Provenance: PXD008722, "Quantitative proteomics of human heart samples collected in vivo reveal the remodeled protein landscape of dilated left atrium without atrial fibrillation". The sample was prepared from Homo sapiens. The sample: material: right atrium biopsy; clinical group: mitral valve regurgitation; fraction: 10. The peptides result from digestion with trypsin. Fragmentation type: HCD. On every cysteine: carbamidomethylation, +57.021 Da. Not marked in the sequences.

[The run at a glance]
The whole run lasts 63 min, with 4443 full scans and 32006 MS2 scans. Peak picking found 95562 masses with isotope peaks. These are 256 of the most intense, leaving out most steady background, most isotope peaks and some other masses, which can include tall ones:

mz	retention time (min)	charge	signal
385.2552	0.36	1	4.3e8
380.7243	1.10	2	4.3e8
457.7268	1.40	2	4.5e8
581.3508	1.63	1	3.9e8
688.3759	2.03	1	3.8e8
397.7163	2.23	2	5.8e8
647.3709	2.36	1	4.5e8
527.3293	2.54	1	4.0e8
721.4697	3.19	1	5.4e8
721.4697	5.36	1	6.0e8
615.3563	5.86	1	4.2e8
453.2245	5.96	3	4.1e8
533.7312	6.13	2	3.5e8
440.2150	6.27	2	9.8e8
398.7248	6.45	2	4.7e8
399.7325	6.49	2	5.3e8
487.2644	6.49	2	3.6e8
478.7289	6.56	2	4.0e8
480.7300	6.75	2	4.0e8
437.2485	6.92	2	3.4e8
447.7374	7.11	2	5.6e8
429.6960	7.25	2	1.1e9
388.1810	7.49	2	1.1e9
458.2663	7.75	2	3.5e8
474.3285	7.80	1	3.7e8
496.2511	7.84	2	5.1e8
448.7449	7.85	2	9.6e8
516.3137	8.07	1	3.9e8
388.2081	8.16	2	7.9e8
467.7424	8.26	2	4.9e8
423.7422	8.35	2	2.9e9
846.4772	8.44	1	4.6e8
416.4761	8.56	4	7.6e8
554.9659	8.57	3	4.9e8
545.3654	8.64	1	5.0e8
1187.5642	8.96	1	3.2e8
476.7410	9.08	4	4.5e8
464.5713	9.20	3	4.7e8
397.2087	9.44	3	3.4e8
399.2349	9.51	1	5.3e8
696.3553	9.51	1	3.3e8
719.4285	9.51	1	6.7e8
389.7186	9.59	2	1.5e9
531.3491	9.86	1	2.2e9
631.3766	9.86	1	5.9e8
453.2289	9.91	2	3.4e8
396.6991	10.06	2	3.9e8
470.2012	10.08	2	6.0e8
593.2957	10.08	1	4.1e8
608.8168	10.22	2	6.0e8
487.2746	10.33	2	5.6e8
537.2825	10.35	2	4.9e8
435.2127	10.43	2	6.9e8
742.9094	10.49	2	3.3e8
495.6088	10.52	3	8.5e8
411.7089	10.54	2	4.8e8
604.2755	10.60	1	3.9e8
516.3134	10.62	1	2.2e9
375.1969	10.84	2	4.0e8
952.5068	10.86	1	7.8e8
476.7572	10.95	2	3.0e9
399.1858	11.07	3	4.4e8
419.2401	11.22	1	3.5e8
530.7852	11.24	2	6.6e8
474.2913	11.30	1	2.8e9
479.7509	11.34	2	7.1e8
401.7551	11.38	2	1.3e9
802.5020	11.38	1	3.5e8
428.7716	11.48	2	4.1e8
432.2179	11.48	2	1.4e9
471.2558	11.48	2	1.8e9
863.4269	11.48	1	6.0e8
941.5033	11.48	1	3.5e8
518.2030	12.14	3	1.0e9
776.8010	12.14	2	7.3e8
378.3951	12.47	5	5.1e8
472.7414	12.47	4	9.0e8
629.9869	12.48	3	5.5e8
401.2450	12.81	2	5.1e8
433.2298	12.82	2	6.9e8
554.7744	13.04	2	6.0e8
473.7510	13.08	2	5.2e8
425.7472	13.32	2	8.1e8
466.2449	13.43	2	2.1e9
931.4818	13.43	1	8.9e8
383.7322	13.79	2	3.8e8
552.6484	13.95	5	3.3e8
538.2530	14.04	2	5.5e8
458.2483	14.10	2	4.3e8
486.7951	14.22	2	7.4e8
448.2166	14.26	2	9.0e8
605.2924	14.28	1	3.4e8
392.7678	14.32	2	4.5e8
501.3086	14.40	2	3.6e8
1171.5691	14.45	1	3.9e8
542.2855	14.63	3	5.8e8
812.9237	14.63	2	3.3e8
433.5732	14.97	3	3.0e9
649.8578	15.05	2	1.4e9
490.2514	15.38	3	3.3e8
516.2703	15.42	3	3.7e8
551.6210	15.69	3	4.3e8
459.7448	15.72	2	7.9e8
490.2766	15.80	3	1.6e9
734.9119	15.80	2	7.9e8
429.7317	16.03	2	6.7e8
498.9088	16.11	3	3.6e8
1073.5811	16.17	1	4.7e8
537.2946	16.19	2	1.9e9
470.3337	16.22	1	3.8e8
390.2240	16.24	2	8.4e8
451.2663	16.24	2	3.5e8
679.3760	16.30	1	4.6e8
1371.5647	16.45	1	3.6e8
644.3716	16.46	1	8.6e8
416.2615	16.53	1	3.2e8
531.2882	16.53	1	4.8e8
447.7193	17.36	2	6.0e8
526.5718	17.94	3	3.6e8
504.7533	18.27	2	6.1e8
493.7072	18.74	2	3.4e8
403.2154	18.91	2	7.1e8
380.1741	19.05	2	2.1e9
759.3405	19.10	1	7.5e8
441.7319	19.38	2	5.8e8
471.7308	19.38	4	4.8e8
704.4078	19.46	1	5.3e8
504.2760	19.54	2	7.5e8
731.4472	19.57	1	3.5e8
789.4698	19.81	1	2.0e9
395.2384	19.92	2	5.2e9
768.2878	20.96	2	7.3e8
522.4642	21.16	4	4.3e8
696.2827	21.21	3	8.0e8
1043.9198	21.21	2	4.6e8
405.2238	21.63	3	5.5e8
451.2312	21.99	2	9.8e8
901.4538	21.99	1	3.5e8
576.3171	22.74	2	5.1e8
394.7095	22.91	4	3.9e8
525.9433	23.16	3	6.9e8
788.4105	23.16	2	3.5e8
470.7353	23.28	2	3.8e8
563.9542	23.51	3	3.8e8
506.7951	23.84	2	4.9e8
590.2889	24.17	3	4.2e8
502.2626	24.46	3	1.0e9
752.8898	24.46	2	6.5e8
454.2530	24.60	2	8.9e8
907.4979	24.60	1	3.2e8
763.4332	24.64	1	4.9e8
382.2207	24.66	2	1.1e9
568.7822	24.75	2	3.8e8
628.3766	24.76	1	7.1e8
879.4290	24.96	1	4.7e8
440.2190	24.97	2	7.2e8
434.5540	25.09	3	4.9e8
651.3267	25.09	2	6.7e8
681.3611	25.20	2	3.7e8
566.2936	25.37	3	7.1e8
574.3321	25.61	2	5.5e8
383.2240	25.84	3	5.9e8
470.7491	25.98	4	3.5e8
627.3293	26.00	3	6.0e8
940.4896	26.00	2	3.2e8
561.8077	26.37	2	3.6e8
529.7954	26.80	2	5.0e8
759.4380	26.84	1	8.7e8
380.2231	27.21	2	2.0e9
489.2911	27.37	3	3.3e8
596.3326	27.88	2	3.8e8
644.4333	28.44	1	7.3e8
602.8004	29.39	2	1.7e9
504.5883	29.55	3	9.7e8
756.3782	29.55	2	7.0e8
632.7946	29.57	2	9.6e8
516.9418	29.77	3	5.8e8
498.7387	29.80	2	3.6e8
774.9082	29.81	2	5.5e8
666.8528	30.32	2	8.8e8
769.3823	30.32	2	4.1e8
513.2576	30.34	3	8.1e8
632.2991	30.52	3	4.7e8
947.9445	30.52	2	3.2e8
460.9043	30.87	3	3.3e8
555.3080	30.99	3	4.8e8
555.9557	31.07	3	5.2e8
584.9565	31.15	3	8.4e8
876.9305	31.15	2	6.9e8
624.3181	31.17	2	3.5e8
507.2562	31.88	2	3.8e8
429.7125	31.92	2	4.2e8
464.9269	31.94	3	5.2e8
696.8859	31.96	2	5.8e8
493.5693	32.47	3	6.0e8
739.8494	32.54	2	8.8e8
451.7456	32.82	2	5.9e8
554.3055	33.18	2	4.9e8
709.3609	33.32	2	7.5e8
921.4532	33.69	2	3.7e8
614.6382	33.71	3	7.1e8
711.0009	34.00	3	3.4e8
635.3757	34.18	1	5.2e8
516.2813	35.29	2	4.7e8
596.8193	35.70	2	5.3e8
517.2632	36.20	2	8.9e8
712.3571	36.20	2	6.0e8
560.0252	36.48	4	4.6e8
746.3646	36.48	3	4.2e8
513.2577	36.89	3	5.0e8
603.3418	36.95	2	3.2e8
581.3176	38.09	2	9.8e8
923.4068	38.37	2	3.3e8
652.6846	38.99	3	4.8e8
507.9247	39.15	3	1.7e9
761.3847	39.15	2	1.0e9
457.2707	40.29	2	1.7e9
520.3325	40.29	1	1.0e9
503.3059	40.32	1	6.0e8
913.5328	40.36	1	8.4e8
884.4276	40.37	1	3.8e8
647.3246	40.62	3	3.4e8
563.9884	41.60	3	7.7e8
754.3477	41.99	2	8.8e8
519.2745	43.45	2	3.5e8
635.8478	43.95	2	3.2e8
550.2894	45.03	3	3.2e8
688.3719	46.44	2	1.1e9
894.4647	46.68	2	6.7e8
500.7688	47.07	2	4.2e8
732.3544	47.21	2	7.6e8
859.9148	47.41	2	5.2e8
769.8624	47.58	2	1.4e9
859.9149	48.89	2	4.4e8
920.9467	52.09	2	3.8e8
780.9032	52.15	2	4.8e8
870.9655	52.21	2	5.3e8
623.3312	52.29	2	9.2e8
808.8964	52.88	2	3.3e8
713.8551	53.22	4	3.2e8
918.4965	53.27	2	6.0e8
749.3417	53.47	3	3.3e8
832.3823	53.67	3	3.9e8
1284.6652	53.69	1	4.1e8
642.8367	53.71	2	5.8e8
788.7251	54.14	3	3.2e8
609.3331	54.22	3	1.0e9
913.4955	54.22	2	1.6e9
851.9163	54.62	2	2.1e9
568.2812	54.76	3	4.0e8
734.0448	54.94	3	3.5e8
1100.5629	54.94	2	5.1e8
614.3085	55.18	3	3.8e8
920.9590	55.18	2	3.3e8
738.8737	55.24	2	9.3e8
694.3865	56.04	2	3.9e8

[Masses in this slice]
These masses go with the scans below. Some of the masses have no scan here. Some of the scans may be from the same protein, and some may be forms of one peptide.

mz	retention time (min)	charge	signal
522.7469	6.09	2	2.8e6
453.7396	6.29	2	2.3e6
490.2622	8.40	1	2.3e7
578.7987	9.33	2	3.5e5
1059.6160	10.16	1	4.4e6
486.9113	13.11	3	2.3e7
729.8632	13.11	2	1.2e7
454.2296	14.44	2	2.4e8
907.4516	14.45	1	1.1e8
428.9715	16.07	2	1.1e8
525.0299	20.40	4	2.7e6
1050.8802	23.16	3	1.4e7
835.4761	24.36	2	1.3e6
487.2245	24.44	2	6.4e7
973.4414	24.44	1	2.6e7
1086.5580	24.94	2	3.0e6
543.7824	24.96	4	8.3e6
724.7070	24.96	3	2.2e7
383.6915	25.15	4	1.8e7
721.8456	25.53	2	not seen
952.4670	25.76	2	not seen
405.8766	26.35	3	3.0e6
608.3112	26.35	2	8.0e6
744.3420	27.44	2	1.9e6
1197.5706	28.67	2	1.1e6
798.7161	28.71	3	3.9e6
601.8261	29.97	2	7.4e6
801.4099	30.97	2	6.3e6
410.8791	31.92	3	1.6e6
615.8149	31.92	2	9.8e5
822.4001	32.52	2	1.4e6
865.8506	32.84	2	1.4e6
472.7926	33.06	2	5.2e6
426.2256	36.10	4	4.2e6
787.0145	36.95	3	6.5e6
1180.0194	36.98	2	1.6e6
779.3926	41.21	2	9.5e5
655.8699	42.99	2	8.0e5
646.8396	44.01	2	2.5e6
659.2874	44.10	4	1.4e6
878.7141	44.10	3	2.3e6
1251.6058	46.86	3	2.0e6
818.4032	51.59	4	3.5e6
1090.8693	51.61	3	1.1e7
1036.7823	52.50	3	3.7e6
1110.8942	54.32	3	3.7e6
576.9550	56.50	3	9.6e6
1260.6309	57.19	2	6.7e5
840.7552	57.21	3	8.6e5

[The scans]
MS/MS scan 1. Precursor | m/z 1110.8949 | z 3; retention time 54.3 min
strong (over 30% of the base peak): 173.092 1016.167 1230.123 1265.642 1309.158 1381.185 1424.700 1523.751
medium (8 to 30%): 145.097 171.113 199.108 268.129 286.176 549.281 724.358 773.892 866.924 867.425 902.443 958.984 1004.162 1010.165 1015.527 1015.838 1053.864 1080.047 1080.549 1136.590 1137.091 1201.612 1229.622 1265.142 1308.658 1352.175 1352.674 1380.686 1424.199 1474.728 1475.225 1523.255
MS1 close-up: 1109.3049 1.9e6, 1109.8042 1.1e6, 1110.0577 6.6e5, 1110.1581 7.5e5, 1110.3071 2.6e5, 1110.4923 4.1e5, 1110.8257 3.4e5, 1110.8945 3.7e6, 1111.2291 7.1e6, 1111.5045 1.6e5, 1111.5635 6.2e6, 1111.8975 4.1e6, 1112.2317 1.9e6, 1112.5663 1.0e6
Match: TALPTSGSSAGELELLAGEVPARSPGAFDMSGVR, 99%
Matched peaks: {"145.097": "a2", "173.092": "b2", "286.176": "b3", "549.281": "y5", "724.358": "y14²⁺", "773.892": "y15²⁺", "866.924": "y17²⁺", "867.425": "y17²⁺ 13C", "902.443": "y18²⁺", "958.984": "y19²⁺", "1015.527": "y20²⁺", "1015.838": "y31³⁺", "1080.047": "y21²⁺", "1080.549": "y21²⁺ 13C", "1136.590": "y22²⁺", "1137.091": "y22²⁺ 13C", "1229.622": "y24²⁺", "1230.123": "y24²⁺ 13C", "1265.142": "y25²⁺", "1265.642": "y25²⁺ 13C", "1308.658": "y26²⁺", "1309.158": "y26²⁺ 13C", "1352.175": "y27²⁺", "1352.674": "y27²⁺ 13C", "1380.686": "y28²⁺", "1381.185": "y28²⁺ 13C", "1424.199": "y29²⁺", "1424.700": "y29²⁺ 13C", "1474.728": "y30²⁺", "1475.225": "y30²⁺ 13C", "1523.255": "y31²⁺", "1523.751": "y31²⁺ 13C"}

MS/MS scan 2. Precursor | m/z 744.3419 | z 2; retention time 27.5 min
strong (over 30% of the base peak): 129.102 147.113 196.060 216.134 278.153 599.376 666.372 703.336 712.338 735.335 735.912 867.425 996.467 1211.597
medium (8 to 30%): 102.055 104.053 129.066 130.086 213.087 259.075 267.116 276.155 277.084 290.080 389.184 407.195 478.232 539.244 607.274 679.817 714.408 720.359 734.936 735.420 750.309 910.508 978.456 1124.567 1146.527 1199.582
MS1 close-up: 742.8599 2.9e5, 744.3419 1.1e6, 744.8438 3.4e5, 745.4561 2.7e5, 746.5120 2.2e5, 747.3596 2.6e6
Match: EM[Oxidation]SKEFIEAEMK, 99%
Matched peaks: {"102.055": "a1", "104.053": "imm M", "129.102": "y1-H2O", "130.086": "y1-NH3", "147.113": "y1", "213.087": "b2-CH4SO", "216.134": "int SK", "259.075": "b2-H2O", "277.084": "b2", "278.153": "y2", "389.184": "y3-H2O", "407.195": "y3", "478.232": "y4", "607.274": "y5", "679.817": "y11²⁺", "703.336": "y6-NH3", "712.338": "p-CH4SO²⁺", "720.359": "y6", "735.335": "p-H2O²⁺", "750.309": "b6-H2O", "867.425": "y7", "978.456": "y8-H2O", "996.467": "y8", "1124.567": "y9", "1146.527": "b10-CH4SO", "1211.597": "y10"}

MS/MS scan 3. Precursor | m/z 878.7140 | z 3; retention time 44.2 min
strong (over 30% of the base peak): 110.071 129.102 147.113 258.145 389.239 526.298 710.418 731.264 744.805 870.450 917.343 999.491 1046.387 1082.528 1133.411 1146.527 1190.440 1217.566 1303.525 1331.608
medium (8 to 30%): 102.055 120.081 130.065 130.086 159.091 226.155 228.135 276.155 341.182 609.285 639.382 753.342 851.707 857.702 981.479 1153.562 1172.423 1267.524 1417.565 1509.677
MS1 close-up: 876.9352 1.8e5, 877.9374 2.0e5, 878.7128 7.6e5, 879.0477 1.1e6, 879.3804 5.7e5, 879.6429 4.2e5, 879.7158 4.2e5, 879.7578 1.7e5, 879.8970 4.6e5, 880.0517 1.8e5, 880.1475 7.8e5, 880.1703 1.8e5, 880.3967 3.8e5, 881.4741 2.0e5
Match: KPDCDDWESGLNAM[Oxidation]ECALHLEK, 99%
Matched peaks: {"102.055": "imm E", "110.071": "imm H", "129.102": "y1-H2O", "130.086": "y1-NH3", "147.113": "y1", "159.091": "imm W", "226.155": "b2", "228.135": "int LN", "258.145": "y2-H2O", "276.155": "y2", "341.182": "b3", "389.239": "y3", "526.298": "y4", "609.285": "y10²⁺", "639.382": "y5", "710.418": "y6", "731.264": "b6", "744.805": "b13²⁺", "870.450": "y7", "917.343": "b7", "981.479": "y8-H2O", "999.491": "y8", "1046.387": "b8", "1082.528": "y9-CH4SO", "1133.411": "b9", "1146.527": "y9", "1153.562": "y10-CH4SO", "1172.423": "b10-H2O", "1190.440": "b10", "1217.566": "y10", "1303.525": "b11", "1331.608": "y11", "1417.565": "b12"}

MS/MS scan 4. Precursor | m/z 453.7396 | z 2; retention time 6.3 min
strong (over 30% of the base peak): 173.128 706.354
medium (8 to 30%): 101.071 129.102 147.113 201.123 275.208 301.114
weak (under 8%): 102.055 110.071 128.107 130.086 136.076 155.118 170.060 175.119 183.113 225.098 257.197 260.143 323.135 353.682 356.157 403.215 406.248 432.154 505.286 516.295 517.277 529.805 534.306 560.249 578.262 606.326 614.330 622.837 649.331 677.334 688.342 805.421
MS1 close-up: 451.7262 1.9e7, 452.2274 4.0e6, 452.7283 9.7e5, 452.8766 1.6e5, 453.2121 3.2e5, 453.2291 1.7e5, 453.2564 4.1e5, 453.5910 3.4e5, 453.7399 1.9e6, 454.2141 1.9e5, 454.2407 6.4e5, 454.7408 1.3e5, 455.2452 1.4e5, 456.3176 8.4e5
Match: TVGDQMKK, 99%
Matched peaks: {"101.071": "imm Q", "129.102": "y1-H2O", "130.086": "y1-NH3", "147.113": "y1", "173.128": "a2", "183.113": "b2-H2O", "201.123": "b2", "257.197": "y2-H2O", "260.143": "int MK", "275.208": "y2", "301.114": "int GDQ", "353.682": "y6²⁺", "403.215": "y7²⁺", "406.248": "y3", "432.154": "int GDQM", "516.295": "y4-H2O", "517.277": "y4-NH3", "534.306": "y4", "649.331": "y5", "688.342": "y6-H2O", "706.354": "y6", "805.421": "y7"}

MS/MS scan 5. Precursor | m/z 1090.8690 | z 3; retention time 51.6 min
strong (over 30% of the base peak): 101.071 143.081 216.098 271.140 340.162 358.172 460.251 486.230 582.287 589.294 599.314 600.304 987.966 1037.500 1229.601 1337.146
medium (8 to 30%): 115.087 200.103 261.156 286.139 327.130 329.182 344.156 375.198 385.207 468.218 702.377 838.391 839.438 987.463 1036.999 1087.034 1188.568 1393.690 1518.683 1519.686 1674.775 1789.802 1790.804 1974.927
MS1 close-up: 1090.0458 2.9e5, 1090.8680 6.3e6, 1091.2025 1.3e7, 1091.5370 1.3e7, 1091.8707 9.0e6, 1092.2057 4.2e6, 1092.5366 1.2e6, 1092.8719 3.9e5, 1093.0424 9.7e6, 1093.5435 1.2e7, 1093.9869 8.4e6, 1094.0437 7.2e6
Match: AAQSQLSQGDLVVAIDGVNTDTM[Oxidation]THLEAQNK, 99%
Matched peaks: {"101.071": "imm Q", "115.087": "a2", "143.081": "b2", "200.103": "int AQ", "216.098": "int QS", "261.156": "y2", "271.140": "b3", "286.139": "int GDL", "329.182": "int SQL", "340.162": "b4-H2O", "344.156": "int QSQ", "358.172": "b4", "385.207": "int GDLV", "460.251": "y4", "468.218": "b5-H2O", "486.230": "b5", "582.287": "b6-NH3", "589.294": "y5", "599.314": "b6", "702.377": "y6", "839.438": "y7", "987.463": "y18²⁺", "987.966": "y18²⁺ 13C", "1036.999": "y19²⁺", "1037.500": "y19²⁺ 13C", "1188.568": "y10", "1518.683": "y13", "1519.686": "y13 13C", "1674.775": "y15", "1789.802": "y16", "1790.804": "y16 13C"}

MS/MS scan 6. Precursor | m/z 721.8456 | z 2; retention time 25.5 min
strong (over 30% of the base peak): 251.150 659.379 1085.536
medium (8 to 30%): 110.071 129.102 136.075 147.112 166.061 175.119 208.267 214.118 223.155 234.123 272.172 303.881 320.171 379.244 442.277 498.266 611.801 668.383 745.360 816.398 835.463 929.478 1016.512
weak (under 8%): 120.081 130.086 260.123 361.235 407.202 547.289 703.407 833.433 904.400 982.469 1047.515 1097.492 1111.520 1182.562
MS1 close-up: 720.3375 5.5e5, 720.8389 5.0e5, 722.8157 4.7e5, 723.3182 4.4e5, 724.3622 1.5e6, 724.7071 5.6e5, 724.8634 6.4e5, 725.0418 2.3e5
Match: no reliable match

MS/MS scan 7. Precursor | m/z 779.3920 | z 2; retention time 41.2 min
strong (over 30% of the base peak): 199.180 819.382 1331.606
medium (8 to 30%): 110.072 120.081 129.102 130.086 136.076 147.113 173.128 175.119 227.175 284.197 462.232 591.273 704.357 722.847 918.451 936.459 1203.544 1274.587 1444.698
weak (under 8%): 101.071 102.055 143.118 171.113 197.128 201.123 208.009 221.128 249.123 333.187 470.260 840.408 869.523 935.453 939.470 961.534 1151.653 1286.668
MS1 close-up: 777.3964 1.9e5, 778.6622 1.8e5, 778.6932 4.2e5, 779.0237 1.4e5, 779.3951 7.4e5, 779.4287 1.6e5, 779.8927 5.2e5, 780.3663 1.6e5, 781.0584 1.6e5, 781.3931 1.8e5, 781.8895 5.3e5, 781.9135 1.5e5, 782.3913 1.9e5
Match: ILGADT[Dehydrated]SVDLEETGR, 60% / ILGADTS[Dehydrated]VDLEETGR, 20% / ILGAD[Dehydrated]TSVDLEETGR, 5%
Localization is not certain.
Matched peaks for the first candidate: {"102.055": "imm E", "143.118": "int LG-CO", "171.113": "int LG", "175.119": "y1", "199.180": "a2", "227.175": "b2", "284.197": "b3", "333.187": "y3", "462.232": "y4", "470.260": "b5", "591.273": "y5", "704.357": "y6", "722.847": "y14²⁺", "819.382": "y7", "918.451": "y8", "1203.544": "y11", "1274.587": "y12", "1331.606": "y13", "1444.698": "y14"}

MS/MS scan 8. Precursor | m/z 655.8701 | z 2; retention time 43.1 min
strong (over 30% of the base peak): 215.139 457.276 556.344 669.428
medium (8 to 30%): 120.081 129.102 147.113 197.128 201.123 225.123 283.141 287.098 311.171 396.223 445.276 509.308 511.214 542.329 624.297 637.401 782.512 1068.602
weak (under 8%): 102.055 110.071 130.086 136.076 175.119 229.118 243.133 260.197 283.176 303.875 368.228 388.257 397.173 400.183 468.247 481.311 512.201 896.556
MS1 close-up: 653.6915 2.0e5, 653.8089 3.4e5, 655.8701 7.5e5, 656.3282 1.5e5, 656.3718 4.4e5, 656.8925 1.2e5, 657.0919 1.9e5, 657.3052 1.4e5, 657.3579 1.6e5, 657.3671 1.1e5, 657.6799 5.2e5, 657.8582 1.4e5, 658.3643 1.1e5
Match: Q[Deamidated]IGDNLIVPGGVK, 99%
Matched peaks: {"102.055": "a1", "129.102": "y1-H2O", "130.086": "y1-NH3", "147.113": "y1", "197.128": "int VP", "215.139": "a2", "225.123": "b2-H2O", "243.133": "b2", "287.098": "int GDN", "311.171": "int VPGG", "397.173": "b4-H2O", "400.183": "int IGDN", "457.276": "y5", "511.214": "b5-H2O", "512.201": "b5-NH3", "556.344": "y6", "624.297": "b6-H2O", "669.428": "y7", "782.512": "y8", "896.556": "y9", "1068.602": "y11"}

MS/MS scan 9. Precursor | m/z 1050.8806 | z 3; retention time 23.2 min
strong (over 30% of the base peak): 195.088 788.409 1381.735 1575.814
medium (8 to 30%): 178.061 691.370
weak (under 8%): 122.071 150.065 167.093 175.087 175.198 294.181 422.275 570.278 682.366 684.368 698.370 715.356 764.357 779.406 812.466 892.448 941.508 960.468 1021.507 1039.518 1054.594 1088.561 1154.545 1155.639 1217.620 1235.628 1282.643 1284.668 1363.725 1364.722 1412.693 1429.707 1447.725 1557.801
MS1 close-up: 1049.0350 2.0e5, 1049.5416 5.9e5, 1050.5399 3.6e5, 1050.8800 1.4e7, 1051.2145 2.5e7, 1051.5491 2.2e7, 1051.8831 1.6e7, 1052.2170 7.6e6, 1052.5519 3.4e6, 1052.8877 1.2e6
Match: unknown

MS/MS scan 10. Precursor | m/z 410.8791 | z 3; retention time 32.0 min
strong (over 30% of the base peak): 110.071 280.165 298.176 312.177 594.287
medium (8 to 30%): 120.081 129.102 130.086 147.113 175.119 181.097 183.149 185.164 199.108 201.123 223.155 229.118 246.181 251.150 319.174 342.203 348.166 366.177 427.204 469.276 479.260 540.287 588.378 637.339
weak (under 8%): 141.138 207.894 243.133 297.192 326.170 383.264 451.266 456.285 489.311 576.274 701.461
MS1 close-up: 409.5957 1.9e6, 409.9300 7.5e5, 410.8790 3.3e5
Match: HLDLDPLDHR, 99%
Matched peaks: {"110.071": "imm H", "175.119": "y1", "201.123": "int LD-CO", "223.155": "a2", "229.118": "int LD", "251.150": "b2", "312.177": "y2", "319.174": "y5²⁺", "326.170": "int LDP", "342.203": "int LDL", "348.166": "b3-H2O", "366.177": "b3", "427.204": "y3", "451.266": "a4", "479.260": "b4", "540.287": "y4", "576.274": "b5-H2O", "594.287": "b5", "637.339": "y5"}

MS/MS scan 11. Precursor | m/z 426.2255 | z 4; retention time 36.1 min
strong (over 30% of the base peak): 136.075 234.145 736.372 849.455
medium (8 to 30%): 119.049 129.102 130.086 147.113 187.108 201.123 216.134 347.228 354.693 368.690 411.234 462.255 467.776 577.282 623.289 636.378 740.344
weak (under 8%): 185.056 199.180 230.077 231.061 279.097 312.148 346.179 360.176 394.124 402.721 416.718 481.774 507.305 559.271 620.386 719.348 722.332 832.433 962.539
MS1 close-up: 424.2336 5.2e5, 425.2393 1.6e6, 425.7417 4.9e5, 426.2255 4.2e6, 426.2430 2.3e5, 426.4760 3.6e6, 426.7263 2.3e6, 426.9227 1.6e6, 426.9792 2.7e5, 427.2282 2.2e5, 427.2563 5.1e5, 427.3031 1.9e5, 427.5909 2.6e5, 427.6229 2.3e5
Match: DNGKHALIIYDDLSK, 99%
Matched peaks: {"129.102": "y1-H2O", "130.086": "y1-NH3", "136.075": "imm Y", "147.113": "y1", "201.123": "int LS", "216.134": "y2-H2O", "230.077": "b2", "231.061": "int DD", "234.145": "y2", "279.097": "int YD", "312.148": "b6²⁺", "347.228": "y3", "360.176": "b7-NH3²⁺", "368.690": "b7²⁺", "394.124": "int YDD", "416.718": "b8-NH3²⁺", "462.255": "y4", "481.774": "b9²⁺", "559.271": "y5-H2O", "577.282": "y5", "623.289": "b6", "719.348": "b7-NH3", "722.332": "y6-H2O", "736.372": "b7", "740.344": "y6", "832.433": "b8-NH3", "849.455": "b8", "962.539": "b9"}

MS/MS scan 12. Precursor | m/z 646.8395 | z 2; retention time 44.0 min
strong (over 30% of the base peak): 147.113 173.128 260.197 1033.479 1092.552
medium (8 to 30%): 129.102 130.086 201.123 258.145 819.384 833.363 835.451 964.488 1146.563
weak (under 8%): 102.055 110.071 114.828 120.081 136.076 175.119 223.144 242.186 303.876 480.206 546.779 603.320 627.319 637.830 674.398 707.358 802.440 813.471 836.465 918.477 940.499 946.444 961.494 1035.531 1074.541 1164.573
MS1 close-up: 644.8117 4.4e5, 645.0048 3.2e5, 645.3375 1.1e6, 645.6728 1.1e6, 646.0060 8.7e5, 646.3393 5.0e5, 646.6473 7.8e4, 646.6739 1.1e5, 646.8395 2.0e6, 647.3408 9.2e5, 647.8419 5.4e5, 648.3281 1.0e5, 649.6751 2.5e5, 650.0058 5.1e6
Match: SLGAEPLEVDLK + a sodium ion in place of a proton (+21.982 Da) (site open), 90%
Matched peaks: {"102.055": "imm E", "129.102": "y1-H2O", "130.086": "y1-NH3", "147.113": "y1", "173.128": "a2", "201.123": "b2", "242.186": "y2-H2O", "258.145": "b3", "260.197": "y2", "546.779": "y10²⁺", "603.320": "y11²⁺", "637.830": "p-H2O²⁺", "819.384": "b8", "835.451": "y7", "964.488": "y8", "1033.479": "b10", "1035.531": "y9", "1074.541": "y10-H2O", "1092.552": "y10", "1146.563": "b11"}

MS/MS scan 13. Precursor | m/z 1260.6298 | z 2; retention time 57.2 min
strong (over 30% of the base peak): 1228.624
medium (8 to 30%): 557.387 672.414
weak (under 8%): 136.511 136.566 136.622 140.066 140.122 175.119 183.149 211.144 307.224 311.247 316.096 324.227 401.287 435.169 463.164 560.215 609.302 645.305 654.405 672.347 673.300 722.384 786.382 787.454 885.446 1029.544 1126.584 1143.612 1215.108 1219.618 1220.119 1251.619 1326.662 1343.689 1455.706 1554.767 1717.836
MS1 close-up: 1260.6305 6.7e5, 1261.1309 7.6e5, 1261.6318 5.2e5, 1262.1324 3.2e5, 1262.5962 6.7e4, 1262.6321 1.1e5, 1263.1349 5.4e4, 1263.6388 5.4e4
Match: [Gln->pyro-Glu]-QM[Oxidation]GFPLIYVEAEQVEDDRLLR, 99%
Matched peaks: {"175.119": "y1", "316.096": "b3", "324.227": "int PLI", "401.287": "y3", "435.169": "a4", "463.164": "b4", "557.387": "y4", "560.215": "b5", "609.302": "b6-CH4SO", "645.305": "a6", "654.405": "y5-H2O", "672.347": "y11²⁺", "672.414": "y5", "673.300": "b6", "722.384": "b7-CH4SO", "786.382": "b7", "885.446": "b8-CH4SO", "1029.544": "y17²⁺", "1126.584": "y9-NH3", "1143.612": "y9", "1228.624": "p-CH4SO²⁺", "1251.619": "p-H2O²⁺", "1326.662": "y11-NH3", "1343.689": "y11", "1455.706": "y12-NH3", "1554.767": "y13-NH3", "1717.836": "y14-NH3"}

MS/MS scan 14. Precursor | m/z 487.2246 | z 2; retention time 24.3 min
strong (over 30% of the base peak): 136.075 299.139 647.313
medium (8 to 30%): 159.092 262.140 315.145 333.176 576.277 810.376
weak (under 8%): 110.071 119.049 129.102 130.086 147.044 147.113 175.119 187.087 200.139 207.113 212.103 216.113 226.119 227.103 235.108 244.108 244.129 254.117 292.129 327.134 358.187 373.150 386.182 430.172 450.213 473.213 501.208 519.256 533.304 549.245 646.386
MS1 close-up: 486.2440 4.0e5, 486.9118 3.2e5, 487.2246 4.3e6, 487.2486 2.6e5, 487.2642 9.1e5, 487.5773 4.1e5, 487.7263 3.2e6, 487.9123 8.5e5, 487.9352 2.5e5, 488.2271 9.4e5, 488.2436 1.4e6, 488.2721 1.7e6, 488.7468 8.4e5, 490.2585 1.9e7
Match: YYAGWADK, 99%
Matched peaks: {"129.102": "y1-H2O", "130.086": "y1-NH3", "136.075": "imm Y", "147.113": "y1", "159.092": "imm W", "207.113": "int YA-CO", "216.113": "int GW-CO", "235.108": "int YA", "244.108": "int GW", "244.129": "y2-H2O", "262.140": "y2", "292.129": "int YAG", "299.139": "a2", "315.145": "int AGW", "327.134": "b2", "333.176": "y3", "373.150": "int WAD", "386.182": "int AGWA", "430.172": "int GWAD", "519.256": "y4", "576.277": "y5", "647.313": "y6", "810.376": "y7"}

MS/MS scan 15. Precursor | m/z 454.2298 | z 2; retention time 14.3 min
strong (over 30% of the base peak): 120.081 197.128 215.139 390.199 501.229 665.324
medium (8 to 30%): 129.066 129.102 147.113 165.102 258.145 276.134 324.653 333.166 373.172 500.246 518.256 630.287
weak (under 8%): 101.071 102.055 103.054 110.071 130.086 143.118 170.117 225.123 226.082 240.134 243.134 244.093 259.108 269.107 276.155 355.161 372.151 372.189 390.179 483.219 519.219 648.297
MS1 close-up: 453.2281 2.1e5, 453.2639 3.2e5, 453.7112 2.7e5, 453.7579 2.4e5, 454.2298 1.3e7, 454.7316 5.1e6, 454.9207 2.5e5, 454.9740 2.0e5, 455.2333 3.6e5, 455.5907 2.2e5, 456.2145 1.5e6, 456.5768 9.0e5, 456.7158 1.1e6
Match: EIFQNEK, 99%
Matched peaks: {"101.071": "imm Q", "102.055": "a1", "120.081": "imm F", "129.102": "y1-H2O", "130.086": "y1-NH3", "147.113": "y1", "215.139": "a2", "225.123": "b2-H2O", "226.082": "int NE-H2O", "243.134": "b2", "244.093": "int NE", "258.145": "y2-H2O", "276.134": "int FQ", "276.155": "y2", "324.653": "y5-NH3²⁺", "333.166": "y5²⁺", "372.151": "int QNE", "372.189": "b3-H2O", "373.172": "y3-NH3", "390.179": "int FQN", "390.199": "b3", "500.246": "b4-H2O", "501.229": "b4-NH3", "518.256": "b4", "519.219": "int FQNE", "648.297": "y5-NH3", "665.324": "y5"}

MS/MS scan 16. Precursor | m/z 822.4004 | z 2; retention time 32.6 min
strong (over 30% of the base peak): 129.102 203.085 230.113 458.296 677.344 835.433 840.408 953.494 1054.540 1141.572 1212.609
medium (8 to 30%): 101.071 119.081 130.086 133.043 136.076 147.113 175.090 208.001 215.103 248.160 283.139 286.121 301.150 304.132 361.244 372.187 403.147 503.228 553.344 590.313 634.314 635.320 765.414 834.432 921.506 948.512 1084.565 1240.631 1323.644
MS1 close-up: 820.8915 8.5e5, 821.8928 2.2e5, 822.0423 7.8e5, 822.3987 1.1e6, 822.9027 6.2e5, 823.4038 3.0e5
Match: MATQASTLYSNN[Deamidated]ITK, 75% / MATQASTLYSN[Deamidated]NITK, 25%
Localization is not certain.
Matched peaks for the first candidate: {"101.071": "imm Q", "129.102": "y1-H2O", "130.086": "y1-NH3", "136.076": "imm Y", "147.113": "y1", "175.090": "a2", "203.085": "b2", "230.113": "int TQ", "248.160": "y2", "283.139": "int ATQ-H2O", "286.121": "b3-H2O", "301.150": "int ATQ", "304.132": "b3", "361.244": "y3", "372.187": "int ATQA", "503.228": "b5", "590.313": "y5", "677.344": "y6", "840.408": "y7", "953.494": "y8", "1054.540": "y9", "1141.572": "y10", "1212.609": "y11", "1323.644": "y12-NH3"}

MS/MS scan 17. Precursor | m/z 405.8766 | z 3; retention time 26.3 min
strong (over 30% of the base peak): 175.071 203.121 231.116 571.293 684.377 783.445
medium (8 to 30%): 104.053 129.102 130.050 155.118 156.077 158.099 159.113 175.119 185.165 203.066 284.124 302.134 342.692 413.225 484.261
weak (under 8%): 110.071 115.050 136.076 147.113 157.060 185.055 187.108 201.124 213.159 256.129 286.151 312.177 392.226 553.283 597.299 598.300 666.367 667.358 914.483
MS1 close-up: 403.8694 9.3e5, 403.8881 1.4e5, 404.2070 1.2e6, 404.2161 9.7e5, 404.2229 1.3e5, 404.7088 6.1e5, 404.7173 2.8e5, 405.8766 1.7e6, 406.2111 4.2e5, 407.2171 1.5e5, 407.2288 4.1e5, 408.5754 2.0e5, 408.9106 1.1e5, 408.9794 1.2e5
Match: DSVMVLSATHR, 99%
Matched peaks: {"104.053": "imm M", "110.071": "imm H", "159.113": "int SV-CO", "175.071": "a2", "175.119": "y1", "185.055": "b2-H2O", "185.165": "int VL-CO", "187.108": "int SV", "201.124": "int LS", "203.066": "b2", "203.121": "int VM-CO", "213.159": "int VL", "231.116": "int VM", "284.124": "b3-H2O", "286.151": "y5²⁺", "302.134": "b3", "312.177": "y2", "342.692": "y6²⁺", "392.226": "y7²⁺", "413.225": "y3", "484.261": "y4", "553.283": "y5-H2O", "571.293": "y5", "666.367": "y6-H2O", "684.377": "y6", "783.445": "y7", "914.483": "y8"}

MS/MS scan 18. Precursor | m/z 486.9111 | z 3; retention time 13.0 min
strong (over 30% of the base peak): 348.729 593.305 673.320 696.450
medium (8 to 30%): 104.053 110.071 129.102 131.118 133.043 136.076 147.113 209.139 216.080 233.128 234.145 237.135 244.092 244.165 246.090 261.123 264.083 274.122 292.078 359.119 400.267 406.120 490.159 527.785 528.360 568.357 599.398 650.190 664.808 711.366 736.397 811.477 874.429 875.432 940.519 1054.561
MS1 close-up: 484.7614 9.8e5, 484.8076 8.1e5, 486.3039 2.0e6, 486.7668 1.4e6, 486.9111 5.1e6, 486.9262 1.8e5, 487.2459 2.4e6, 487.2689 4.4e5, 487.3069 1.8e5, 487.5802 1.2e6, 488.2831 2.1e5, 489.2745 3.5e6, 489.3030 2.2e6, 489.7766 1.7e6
Match: ICMNEDPAKRPK, 99%
Matched peaks: {"104.053": "imm M", "129.102": "y1-H2O", "133.043": "imm C(cam)", "147.113": "y1", "244.092": "int NE", "244.165": "y2", "246.090": "int MN", "264.083": "int CM-CO", "274.122": "b2", "292.078": "int CM", "348.729": "y6²⁺", "359.119": "int NED", "400.267": "y3", "406.120": "int CMN", "490.159": "int MNED", "527.785": "y9²⁺", "528.360": "y4", "593.305": "y10²⁺", "599.398": "y5", "664.808": "y11-NH3²⁺", "673.320": "y11²⁺", "696.450": "y6", "811.477": "y7", "940.519": "y8", "1054.561": "y9"}

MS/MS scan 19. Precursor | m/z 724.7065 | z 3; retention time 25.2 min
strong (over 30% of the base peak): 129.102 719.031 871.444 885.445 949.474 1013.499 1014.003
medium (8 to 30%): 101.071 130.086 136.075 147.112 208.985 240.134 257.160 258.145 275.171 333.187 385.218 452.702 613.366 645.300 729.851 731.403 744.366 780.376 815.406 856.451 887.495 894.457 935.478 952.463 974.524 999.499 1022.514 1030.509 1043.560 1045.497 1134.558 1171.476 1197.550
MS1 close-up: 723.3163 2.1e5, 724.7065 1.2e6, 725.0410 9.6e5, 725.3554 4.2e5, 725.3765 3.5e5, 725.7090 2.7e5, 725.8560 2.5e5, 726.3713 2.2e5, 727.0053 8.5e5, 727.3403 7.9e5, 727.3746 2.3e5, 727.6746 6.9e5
Match: IRDEMVATEQERTPLQQK, 99%
Matched peaks: {"101.071": "imm Q", "129.102": "y1-H2O", "130.086": "y1-NH3", "147.112": "y1", "257.160": "y2-H2O", "258.145": "y2-NH3", "275.171": "y2", "385.218": "b3", "613.366": "y5", "645.300": "b5", "719.031": "p-NH3³⁺", "729.851": "b12²⁺", "744.366": "b6", "780.376": "b13²⁺", "815.406": "b7", "885.445": "b15²⁺", "894.457": "y15²⁺", "949.474": "b16²⁺", "1013.499": "b17²⁺", "1014.003": "b17²⁺ 13C", "1045.497": "b9"}

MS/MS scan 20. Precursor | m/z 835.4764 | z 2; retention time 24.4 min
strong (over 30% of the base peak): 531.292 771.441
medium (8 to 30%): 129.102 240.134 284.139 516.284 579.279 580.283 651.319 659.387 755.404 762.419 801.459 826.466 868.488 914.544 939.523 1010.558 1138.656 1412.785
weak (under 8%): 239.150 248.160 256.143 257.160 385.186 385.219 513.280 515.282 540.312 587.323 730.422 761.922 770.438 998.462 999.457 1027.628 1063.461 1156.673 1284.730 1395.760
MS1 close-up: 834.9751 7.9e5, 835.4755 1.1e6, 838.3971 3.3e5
Match: KQQQEILAAKPWTK selected as M+1, 99%
Matched peaks: {"129.102": "y1-H2O", "239.150": "b2-H2O", "240.134": "b2-NH3", "248.160": "y2", "256.143": "int PW-CO", "257.160": "b2", "284.139": "int PW", "385.186": "int PWT", "385.219": "b3", "513.280": "b4", "531.292": "y4", "659.387": "y5", "730.422": "y6", "755.404": "b6", "761.922": "b13²⁺", "762.419": "y13-NH3²⁺", "801.459": "y7", "826.466": "p-NH3²⁺", "868.488": "b7", "914.544": "y8", "939.523": "b8", "1010.558": "b9", "1027.628": "y9", "1138.656": "b10", "1156.673": "y10", "1284.730": "y11", "1395.760": "y12-NH3", "1412.785": "y12"}

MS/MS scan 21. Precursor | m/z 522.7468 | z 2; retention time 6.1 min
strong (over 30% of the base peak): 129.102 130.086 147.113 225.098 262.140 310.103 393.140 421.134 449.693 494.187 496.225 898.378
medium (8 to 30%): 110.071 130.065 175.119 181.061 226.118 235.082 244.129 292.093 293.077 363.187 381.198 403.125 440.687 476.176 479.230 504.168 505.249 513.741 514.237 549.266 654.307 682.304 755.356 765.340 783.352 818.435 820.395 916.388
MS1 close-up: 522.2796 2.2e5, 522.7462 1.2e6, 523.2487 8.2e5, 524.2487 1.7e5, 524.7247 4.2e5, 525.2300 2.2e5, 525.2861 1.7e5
Match: SHRDWTDK, 99%
Matched peaks: {"110.071": "imm H", "129.102": "y1-H2O", "130.086": "y1-NH3", "147.113": "y1", "225.098": "b2", "244.129": "y2-H2O", "262.140": "y2", "363.187": "y3", "381.198": "b3", "440.687": "b7-H2O²⁺", "449.693": "b7²⁺", "479.230": "y7²⁺", "496.225": "b4", "513.741": "p-H2O²⁺", "514.237": "p-NH3²⁺", "549.266": "y4", "654.307": "a5", "682.304": "b5", "755.356": "a6", "765.340": "b6-H2O", "783.352": "b6", "820.395": "y6", "898.378": "b7"}

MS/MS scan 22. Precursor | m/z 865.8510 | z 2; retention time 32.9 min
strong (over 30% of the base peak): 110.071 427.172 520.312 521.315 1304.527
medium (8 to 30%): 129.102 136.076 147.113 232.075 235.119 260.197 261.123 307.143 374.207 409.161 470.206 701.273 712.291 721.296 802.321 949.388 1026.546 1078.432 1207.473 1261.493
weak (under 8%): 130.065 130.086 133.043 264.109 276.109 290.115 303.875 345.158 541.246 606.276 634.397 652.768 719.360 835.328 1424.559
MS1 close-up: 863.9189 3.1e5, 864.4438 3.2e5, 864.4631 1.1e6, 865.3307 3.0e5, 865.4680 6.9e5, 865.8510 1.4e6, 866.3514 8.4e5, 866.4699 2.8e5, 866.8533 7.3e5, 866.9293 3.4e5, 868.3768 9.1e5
Match: SW[Oxidation]HPEEFTCAYCK, 75%
Matched peaks: {"110.071": "imm H", "129.102": "y1-H2O", "130.086": "y1-NH3", "133.043": "imm C(cam)", "136.076": "imm Y", "147.113": "y1", "232.075": "int CA", "235.119": "int HP", "290.115": "b2", "307.143": "y2", "409.161": "b3-H2O", "427.172": "b3", "470.206": "y3", "541.246": "y4", "652.768": "y10²⁺", "701.273": "y5", "712.291": "y11-H2O²⁺", "721.296": "y11²⁺", "802.321": "y6", "949.388": "y7", "1078.432": "y8", "1207.473": "y9", "1261.493": "b10", "1304.527": "y10", "1424.559": "b11"}

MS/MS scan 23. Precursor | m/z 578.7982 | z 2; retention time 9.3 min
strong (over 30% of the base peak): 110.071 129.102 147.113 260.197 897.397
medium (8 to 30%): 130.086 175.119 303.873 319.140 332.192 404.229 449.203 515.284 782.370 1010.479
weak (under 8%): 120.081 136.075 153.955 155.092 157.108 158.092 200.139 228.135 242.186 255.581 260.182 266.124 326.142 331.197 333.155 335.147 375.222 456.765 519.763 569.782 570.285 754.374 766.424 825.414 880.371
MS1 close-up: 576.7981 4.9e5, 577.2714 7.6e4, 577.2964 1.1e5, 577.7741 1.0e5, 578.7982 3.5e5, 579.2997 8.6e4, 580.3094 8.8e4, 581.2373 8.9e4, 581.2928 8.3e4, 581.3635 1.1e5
Match: RHQCSIDLK, 75%
Matched peaks: {"110.071": "imm H", "129.102": "y1-H2O", "130.086": "y1-NH3", "147.113": "y1", "242.186": "y2-H2O", "260.197": "y2", "266.124": "int HQ", "326.142": "b5-H2O²⁺", "335.147": "b5²⁺", "375.222": "y3", "449.203": "b7²⁺", "570.285": "p-NH3²⁺", "754.374": "a6", "782.370": "b6", "880.371": "b7-NH3", "897.397": "b7", "1010.479": "b8"}

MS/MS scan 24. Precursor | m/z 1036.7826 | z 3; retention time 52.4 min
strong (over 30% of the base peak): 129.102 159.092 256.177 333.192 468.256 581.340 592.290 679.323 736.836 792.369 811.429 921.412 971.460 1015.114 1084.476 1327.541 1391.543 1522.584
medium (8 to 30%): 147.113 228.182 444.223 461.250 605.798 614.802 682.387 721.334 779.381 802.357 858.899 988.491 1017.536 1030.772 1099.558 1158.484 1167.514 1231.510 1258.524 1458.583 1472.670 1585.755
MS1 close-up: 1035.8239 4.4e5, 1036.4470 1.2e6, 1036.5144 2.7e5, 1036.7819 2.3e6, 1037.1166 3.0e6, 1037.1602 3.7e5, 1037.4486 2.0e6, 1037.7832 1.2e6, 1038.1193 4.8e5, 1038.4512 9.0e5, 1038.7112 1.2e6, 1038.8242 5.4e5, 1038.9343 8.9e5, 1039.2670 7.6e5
Match: RVPDITECKEEDIMCM[Oxidation]YEAEMQWK selected as M+1, 99%
Matched peaks: {"129.102": "y1-H2O", "147.113": "y1", "159.092": "imm W", "228.182": "a2", "256.177": "b2", "333.192": "y2", "444.223": "y3-NH3", "461.250": "y3", "468.256": "b4", "581.340": "b5", "592.290": "y4", "605.798": "b10-H2O²⁺", "614.802": "b10²⁺", "679.323": "b11²⁺", "682.387": "b6", "721.334": "y5", "736.836": "b12²⁺", "792.369": "y6", "811.429": "b7", "858.899": "b14²⁺", "921.412": "y7", "971.460": "b8", "1015.114": "p-CH4SO³⁺", "1030.772": "p-NH3³⁺", "1084.476": "y8", "1099.558": "b9", "1158.484": "b18²⁺", "1167.514": "y9-CH4SO", "1231.510": "y9", "1258.524": "b20²⁺", "1327.541": "y10-CH4SO", "1391.543": "y10", "1458.583": "y11-CH4SO", "1472.670": "b12", "1522.584": "y11", "1585.755": "b13"}

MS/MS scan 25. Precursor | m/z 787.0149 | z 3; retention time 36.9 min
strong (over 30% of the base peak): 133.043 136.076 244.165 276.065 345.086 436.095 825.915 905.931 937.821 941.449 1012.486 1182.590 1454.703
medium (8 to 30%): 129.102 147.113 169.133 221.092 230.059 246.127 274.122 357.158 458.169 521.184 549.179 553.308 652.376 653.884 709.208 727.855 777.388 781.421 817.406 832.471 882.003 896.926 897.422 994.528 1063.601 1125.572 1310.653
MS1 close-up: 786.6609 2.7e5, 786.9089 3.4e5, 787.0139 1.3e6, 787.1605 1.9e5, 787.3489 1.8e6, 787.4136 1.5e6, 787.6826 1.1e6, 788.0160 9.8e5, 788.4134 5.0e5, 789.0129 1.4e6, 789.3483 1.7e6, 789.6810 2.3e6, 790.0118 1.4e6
Match: CDCICPVGSQGLACEVSYRK, 99%
Matched peaks: {"129.102": "y1-H2O", "133.043": "a1", "136.076": "imm Y", "147.113": "y1", "246.127": "int CI-CO", "274.122": "int CI", "276.065": "b2", "357.158": "int CPV", "436.095": "b3", "521.184": "a4", "549.179": "b4", "553.308": "y4", "652.376": "y5", "709.208": "b5", "727.855": "y13²⁺", "777.388": "y14²⁺", "781.421": "y6", "817.406": "y15-NH3²⁺", "825.915": "y15²⁺", "896.926": "y16-H2O²⁺", "897.422": "y16-NH3²⁺", "905.931": "y16²⁺", "941.449": "y7", "1012.486": "y8", "1125.572": "y9", "1182.590": "y10", "1310.653": "y11", "1454.703": "y13"}

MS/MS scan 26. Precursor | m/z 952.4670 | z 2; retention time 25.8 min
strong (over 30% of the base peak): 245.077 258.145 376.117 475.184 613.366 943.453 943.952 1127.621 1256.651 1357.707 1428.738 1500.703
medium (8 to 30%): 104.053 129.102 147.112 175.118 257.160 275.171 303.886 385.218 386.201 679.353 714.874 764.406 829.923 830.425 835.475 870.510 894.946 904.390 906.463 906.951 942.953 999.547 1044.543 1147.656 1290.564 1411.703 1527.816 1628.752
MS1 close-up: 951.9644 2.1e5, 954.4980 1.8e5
Match: DEMVATEQERTPLQQK selected as M+1, 99%
Matched peaks: {"104.053": "imm M", "129.102": "y1-H2O", "147.112": "y1", "245.077": "b2", "257.160": "y2-H2O", "258.145": "y2-NH3", "275.171": "y2", "376.117": "b3", "385.218": "y3-H2O", "386.201": "y3-NH3", "475.184": "b4", "613.366": "y5", "679.353": "y11²⁺", "714.874": "y12²⁺", "764.406": "y13²⁺", "829.923": "y14²⁺", "830.425": "y14²⁺ 13C", "870.510": "y7", "942.953": "p-H2O²⁺", "943.453": "p-NH3²⁺", "943.952": "p-NH3²⁺ 13C", "999.547": "y8", "1127.621": "y9", "1256.651": "y10", "1290.564": "b11", "1357.707": "y11", "1411.703": "y12-NH3", "1428.738": "y12", "1500.703": "b13", "1527.816": "y13", "1628.752": "b14"}

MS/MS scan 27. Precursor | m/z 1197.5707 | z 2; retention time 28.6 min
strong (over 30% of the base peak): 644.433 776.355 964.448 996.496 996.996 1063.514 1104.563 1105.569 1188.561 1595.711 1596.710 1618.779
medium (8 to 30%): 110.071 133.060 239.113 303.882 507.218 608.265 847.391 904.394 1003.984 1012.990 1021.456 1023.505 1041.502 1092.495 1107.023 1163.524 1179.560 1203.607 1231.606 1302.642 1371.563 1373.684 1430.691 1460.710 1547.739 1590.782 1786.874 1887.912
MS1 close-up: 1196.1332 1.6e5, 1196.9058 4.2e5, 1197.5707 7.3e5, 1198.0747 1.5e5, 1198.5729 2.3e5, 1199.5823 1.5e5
Match: SRPQASSYSPAVAASSAPATHTSY, 99%
Matched peaks: {"110.071": "imm H", "239.113": "int TH", "507.218": "y4", "608.265": "y5", "776.355": "y7", "847.391": "y8", "964.448": "b9", "1003.984": "b21-H2O²⁺", "1012.990": "b21²⁺", "1021.456": "y10", "1063.514": "b22²⁺", "1092.495": "y11", "1107.023": "b23²⁺", "1163.524": "y12", "1188.561": "p-H2O²⁺", "1203.607": "a12", "1231.606": "b12", "1302.642": "b13", "1373.684": "b14", "1430.691": "y15", "1460.710": "b15", "1547.739": "b16", "1590.782": "a17", "1618.779": "b17", "1786.874": "b19", "1887.912": "b20"}

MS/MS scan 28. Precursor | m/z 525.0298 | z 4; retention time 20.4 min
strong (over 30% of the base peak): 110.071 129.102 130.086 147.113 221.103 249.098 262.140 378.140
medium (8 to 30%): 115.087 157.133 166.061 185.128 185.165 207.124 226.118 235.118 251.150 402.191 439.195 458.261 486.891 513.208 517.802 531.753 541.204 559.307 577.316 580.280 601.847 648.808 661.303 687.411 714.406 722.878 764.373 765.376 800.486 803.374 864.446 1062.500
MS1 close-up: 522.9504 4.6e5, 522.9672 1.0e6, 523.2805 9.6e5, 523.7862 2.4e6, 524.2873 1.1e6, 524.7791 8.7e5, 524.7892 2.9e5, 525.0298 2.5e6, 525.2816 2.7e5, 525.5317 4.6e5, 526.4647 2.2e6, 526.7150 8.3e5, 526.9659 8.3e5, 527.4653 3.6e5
Match: not identified

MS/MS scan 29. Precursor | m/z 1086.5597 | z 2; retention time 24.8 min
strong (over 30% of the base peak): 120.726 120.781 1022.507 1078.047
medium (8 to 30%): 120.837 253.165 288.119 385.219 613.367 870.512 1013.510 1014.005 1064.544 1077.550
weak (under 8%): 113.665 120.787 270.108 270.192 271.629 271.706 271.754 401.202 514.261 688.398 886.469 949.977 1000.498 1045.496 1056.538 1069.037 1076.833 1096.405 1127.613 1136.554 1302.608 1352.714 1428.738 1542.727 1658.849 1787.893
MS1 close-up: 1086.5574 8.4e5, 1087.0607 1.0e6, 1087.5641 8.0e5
Same neutral mass as scan 19, in a different charge state and at about the same time. The peaks in common include that scan's b3, b9, b17²⁺ and y5.
Match: IRDEMVATEQERTPLQQK, 90%
Matched peaks: {"253.165": "b2-NH3", "270.192": "b2", "385.219": "b3", "401.202": "int VATE", "514.261": "b4", "613.367": "y5", "870.512": "y7", "1013.510": "b17²⁺", "1014.005": "b17²⁺ 13C", "1045.496": "b9", "1077.550": "p-H2O²⁺", "1078.047": "p-NH3²⁺", "1127.613": "y9", "1302.608": "b11", "1428.738": "y12", "1542.727": "b13-NH3", "1658.849": "y14", "1787.893": "y15"}

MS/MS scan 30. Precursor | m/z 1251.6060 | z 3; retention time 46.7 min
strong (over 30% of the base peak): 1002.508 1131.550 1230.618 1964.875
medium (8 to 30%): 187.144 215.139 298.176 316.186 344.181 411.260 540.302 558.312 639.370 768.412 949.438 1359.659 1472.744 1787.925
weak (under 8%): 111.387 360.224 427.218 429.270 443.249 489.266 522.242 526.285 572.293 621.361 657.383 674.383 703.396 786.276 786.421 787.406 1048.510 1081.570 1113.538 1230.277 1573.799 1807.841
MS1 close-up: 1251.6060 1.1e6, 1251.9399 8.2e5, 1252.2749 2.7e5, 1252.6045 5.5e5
Match: not identified

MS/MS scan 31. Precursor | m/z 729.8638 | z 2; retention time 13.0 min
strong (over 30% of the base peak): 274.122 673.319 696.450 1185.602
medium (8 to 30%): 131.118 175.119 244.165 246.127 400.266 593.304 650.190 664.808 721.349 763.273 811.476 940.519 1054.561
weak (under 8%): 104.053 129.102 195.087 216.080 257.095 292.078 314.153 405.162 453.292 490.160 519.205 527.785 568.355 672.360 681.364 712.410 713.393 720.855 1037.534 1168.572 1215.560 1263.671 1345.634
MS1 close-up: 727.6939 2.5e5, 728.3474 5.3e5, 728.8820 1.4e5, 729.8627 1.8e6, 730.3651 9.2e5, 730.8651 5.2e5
Same neutral mass as scan 18, at another charge and at about the same time. Recurring here: scan 18's y3, y6, y7, y8, y9, y9²⁺, y10²⁺ and y11²⁺.
Match: ICMNEDPAKRPK, 99%
Matched peaks: {"104.053": "imm M", "129.102": "y1-H2O", "244.165": "y2", "246.127": "a2", "274.122": "b2", "292.078": "int CM", "400.266": "y3", "405.162": "b3", "453.292": "int PAKR", "490.160": "int MNED", "519.205": "b4", "527.785": "y9²⁺", "593.304": "y10²⁺", "664.808": "y11-NH3²⁺", "673.319": "y11²⁺", "696.450": "y6", "720.855": "p-H2O²⁺", "721.349": "p-NH3²⁺", "763.273": "b6", "811.476": "y7", "940.519": "y8", "1037.534": "y9-NH3", "1054.561": "y9", "1168.572": "y10-NH3", "1185.602": "y10", "1215.560": "b10", "1345.634": "y11"}

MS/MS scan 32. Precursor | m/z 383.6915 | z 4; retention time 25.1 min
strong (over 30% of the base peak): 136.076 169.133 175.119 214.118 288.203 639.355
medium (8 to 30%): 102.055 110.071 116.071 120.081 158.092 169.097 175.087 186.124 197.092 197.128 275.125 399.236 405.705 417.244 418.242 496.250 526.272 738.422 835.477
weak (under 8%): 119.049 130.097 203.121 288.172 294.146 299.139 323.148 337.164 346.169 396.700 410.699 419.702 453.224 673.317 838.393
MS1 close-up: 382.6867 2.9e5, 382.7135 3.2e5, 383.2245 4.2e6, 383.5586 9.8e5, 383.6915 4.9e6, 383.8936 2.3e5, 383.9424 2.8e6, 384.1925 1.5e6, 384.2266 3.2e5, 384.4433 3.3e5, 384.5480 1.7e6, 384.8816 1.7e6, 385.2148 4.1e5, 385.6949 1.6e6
Match: TIPIDGDFFSYTR, 90%
Matched peaks: {"120.081": "imm F", "136.076": "imm Y", "158.092": "y1-NH3", "175.119": "y1", "197.128": "b2-H2O", "337.164": "y5²⁺", "410.699": "y6²⁺", "526.272": "y4", "673.317": "y5"}

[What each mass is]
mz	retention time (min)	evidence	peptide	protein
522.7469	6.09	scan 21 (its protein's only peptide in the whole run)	SHRDWTDK	VSTM2L (rests on one peptide)
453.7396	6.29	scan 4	TVGDQMKK	PRPF6
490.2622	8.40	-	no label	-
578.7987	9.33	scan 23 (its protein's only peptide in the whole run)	RHQCSIDLK (uncertain)	DDI2 (or a close relative), if the peptide is right (rests on one peptide)
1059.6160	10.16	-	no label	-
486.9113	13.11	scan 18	ICMNEDPAKRPK	ILK
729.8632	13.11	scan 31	ICMNEDPAKRPK	ILK
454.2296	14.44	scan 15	EIFQNEK	NNT
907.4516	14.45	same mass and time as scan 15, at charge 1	EIFQNEK	NNT
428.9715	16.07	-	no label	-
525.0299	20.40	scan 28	no label	-
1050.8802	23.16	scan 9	no label	-
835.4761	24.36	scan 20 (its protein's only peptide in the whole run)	KQQQEILAAKPWTK selected as M+1	COPS5 (rests on one peptide)
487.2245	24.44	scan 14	YYAGWADK	ALDH2 (or a close relative)
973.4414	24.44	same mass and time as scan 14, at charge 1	YYAGWADK	ALDH2 (or a close relative)
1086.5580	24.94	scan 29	IRDEMVATEQERTPLQQK	ATP2A2
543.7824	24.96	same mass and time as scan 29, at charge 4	IRDEMVATEQERTPLQQK	ATP2A2
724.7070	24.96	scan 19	IRDEMVATEQERTPLQQK	ATP2A2
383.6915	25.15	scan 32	TIPIDGDFFSYTR	ALDH2
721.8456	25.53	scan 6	no label	-
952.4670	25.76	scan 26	DEMVATEQERTPLQQK selected as M+1	ATP2A2
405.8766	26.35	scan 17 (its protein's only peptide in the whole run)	DSVMVLSATHR	PRKAB2 (rests on one peptide)
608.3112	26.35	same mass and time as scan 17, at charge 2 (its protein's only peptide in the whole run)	DSVMVLSATHR	PRKAB2 (rests on one peptide)
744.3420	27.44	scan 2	EM[Oxidation]SKEFIEAEMK	NNT
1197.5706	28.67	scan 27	SRPQASSYSPAVAASSAPATHTSY	a variant or close relative of LDB3
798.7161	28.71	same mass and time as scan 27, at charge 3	SRPQASSYSPAVAASSAPATHTSY	a variant or close relative of LDB3
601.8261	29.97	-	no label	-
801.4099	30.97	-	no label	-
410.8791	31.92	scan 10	HLDLDPLDHR	MICAL2
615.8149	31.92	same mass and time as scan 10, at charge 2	HLDLDPLDHR	MICAL2
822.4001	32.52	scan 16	MATQASTLYSNN[Deamidated]ITK (site uncertain)	NNT
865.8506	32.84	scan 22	SW[Oxidation]HPEEFTCAYCK (uncertain)	LDB3, if the peptide is right
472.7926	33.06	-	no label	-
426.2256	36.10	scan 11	DNGKHALIIYDDLSK	ATP5F1A
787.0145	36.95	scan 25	CDCICPVGSQGLACEVSYRK	C8B
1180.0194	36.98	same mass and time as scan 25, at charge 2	CDCICPVGSQGLACEVSYRK	C8B
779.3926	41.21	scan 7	ILGADT[Dehydrated]SVDLEETGR (site uncertain)	ATP5F1A
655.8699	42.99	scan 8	Q[Deamidated]IGDNLIVPGGVK	DPYSL3
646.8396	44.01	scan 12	SLGAEPLEVDLK + a sodium ion in place of a proton (+21.982 Da) (site open)	NNT
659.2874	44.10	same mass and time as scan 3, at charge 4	KPDCDDWESGLNAM[Oxidation]ECALHLEK	FTH1
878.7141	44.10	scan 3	KPDCDDWESGLNAM[Oxidation]ECALHLEK	FTH1
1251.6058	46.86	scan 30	no label	-
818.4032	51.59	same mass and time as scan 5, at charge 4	AAQSQLSQGDLVVAIDGVNTDTM[Oxidation]THLEAQNK	LDB3
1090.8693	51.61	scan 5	AAQSQLSQGDLVVAIDGVNTDTM[Oxidation]THLEAQNK	LDB3
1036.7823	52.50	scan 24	RVPDITECKEEDIMCM[Oxidation]YEAEMQWK selected as M+1	NDUFB10
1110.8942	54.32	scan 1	TALPTSGSSAGELELLAGEVPARSPGAFDMSGVR	EPN1
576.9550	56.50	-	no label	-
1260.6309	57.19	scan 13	[Gln->pyro-Glu]-QM[Oxidation]GFPLIYVEAEQVEDDRLLR	NPEPPS
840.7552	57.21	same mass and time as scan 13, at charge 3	[Gln->pyro-Glu]-QM[Oxidation]GFPLIYVEAEQVEDDRLLR	NPEPPS

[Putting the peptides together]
- Scans 2, 12, 15 and 16: 4 peptides of NAD(P) transhydrogenase, mitochondrial (NNT, Q13423). These scans cover residues 64-70, 268-279, 291-302 and 380-394 of its 1086 residues.
- Scans 5 and 27: 2 peptides of LIM domain-binding protein 3 (LDB3, O75112) or of its close relatives. Scan 22 may belong here too.
- Scans 7 and 11: 2 peptides of ATP synthase F(1) complex subunit alpha, mitochondrial (ATP5F1A, P25705). These scans cover residues 59-73 and 302-316 of its 553 residues.
- Scans 14 and 32: 2 peptides of Aldehyde dehydrogenase, mitochondrial (ALDH2, P05091). These scans cover residues 148-155 and 160-172 of its 517 residues. 1 of the peptides could also come from a close relative.
- Scans 19, 26 and 29: 2 peptides of Sarcoplasmic/endoplasmic reticulum calcium ATPase 2 (ATP2A2, P16615). These scans cover residues 235-252 of its 1042 residues.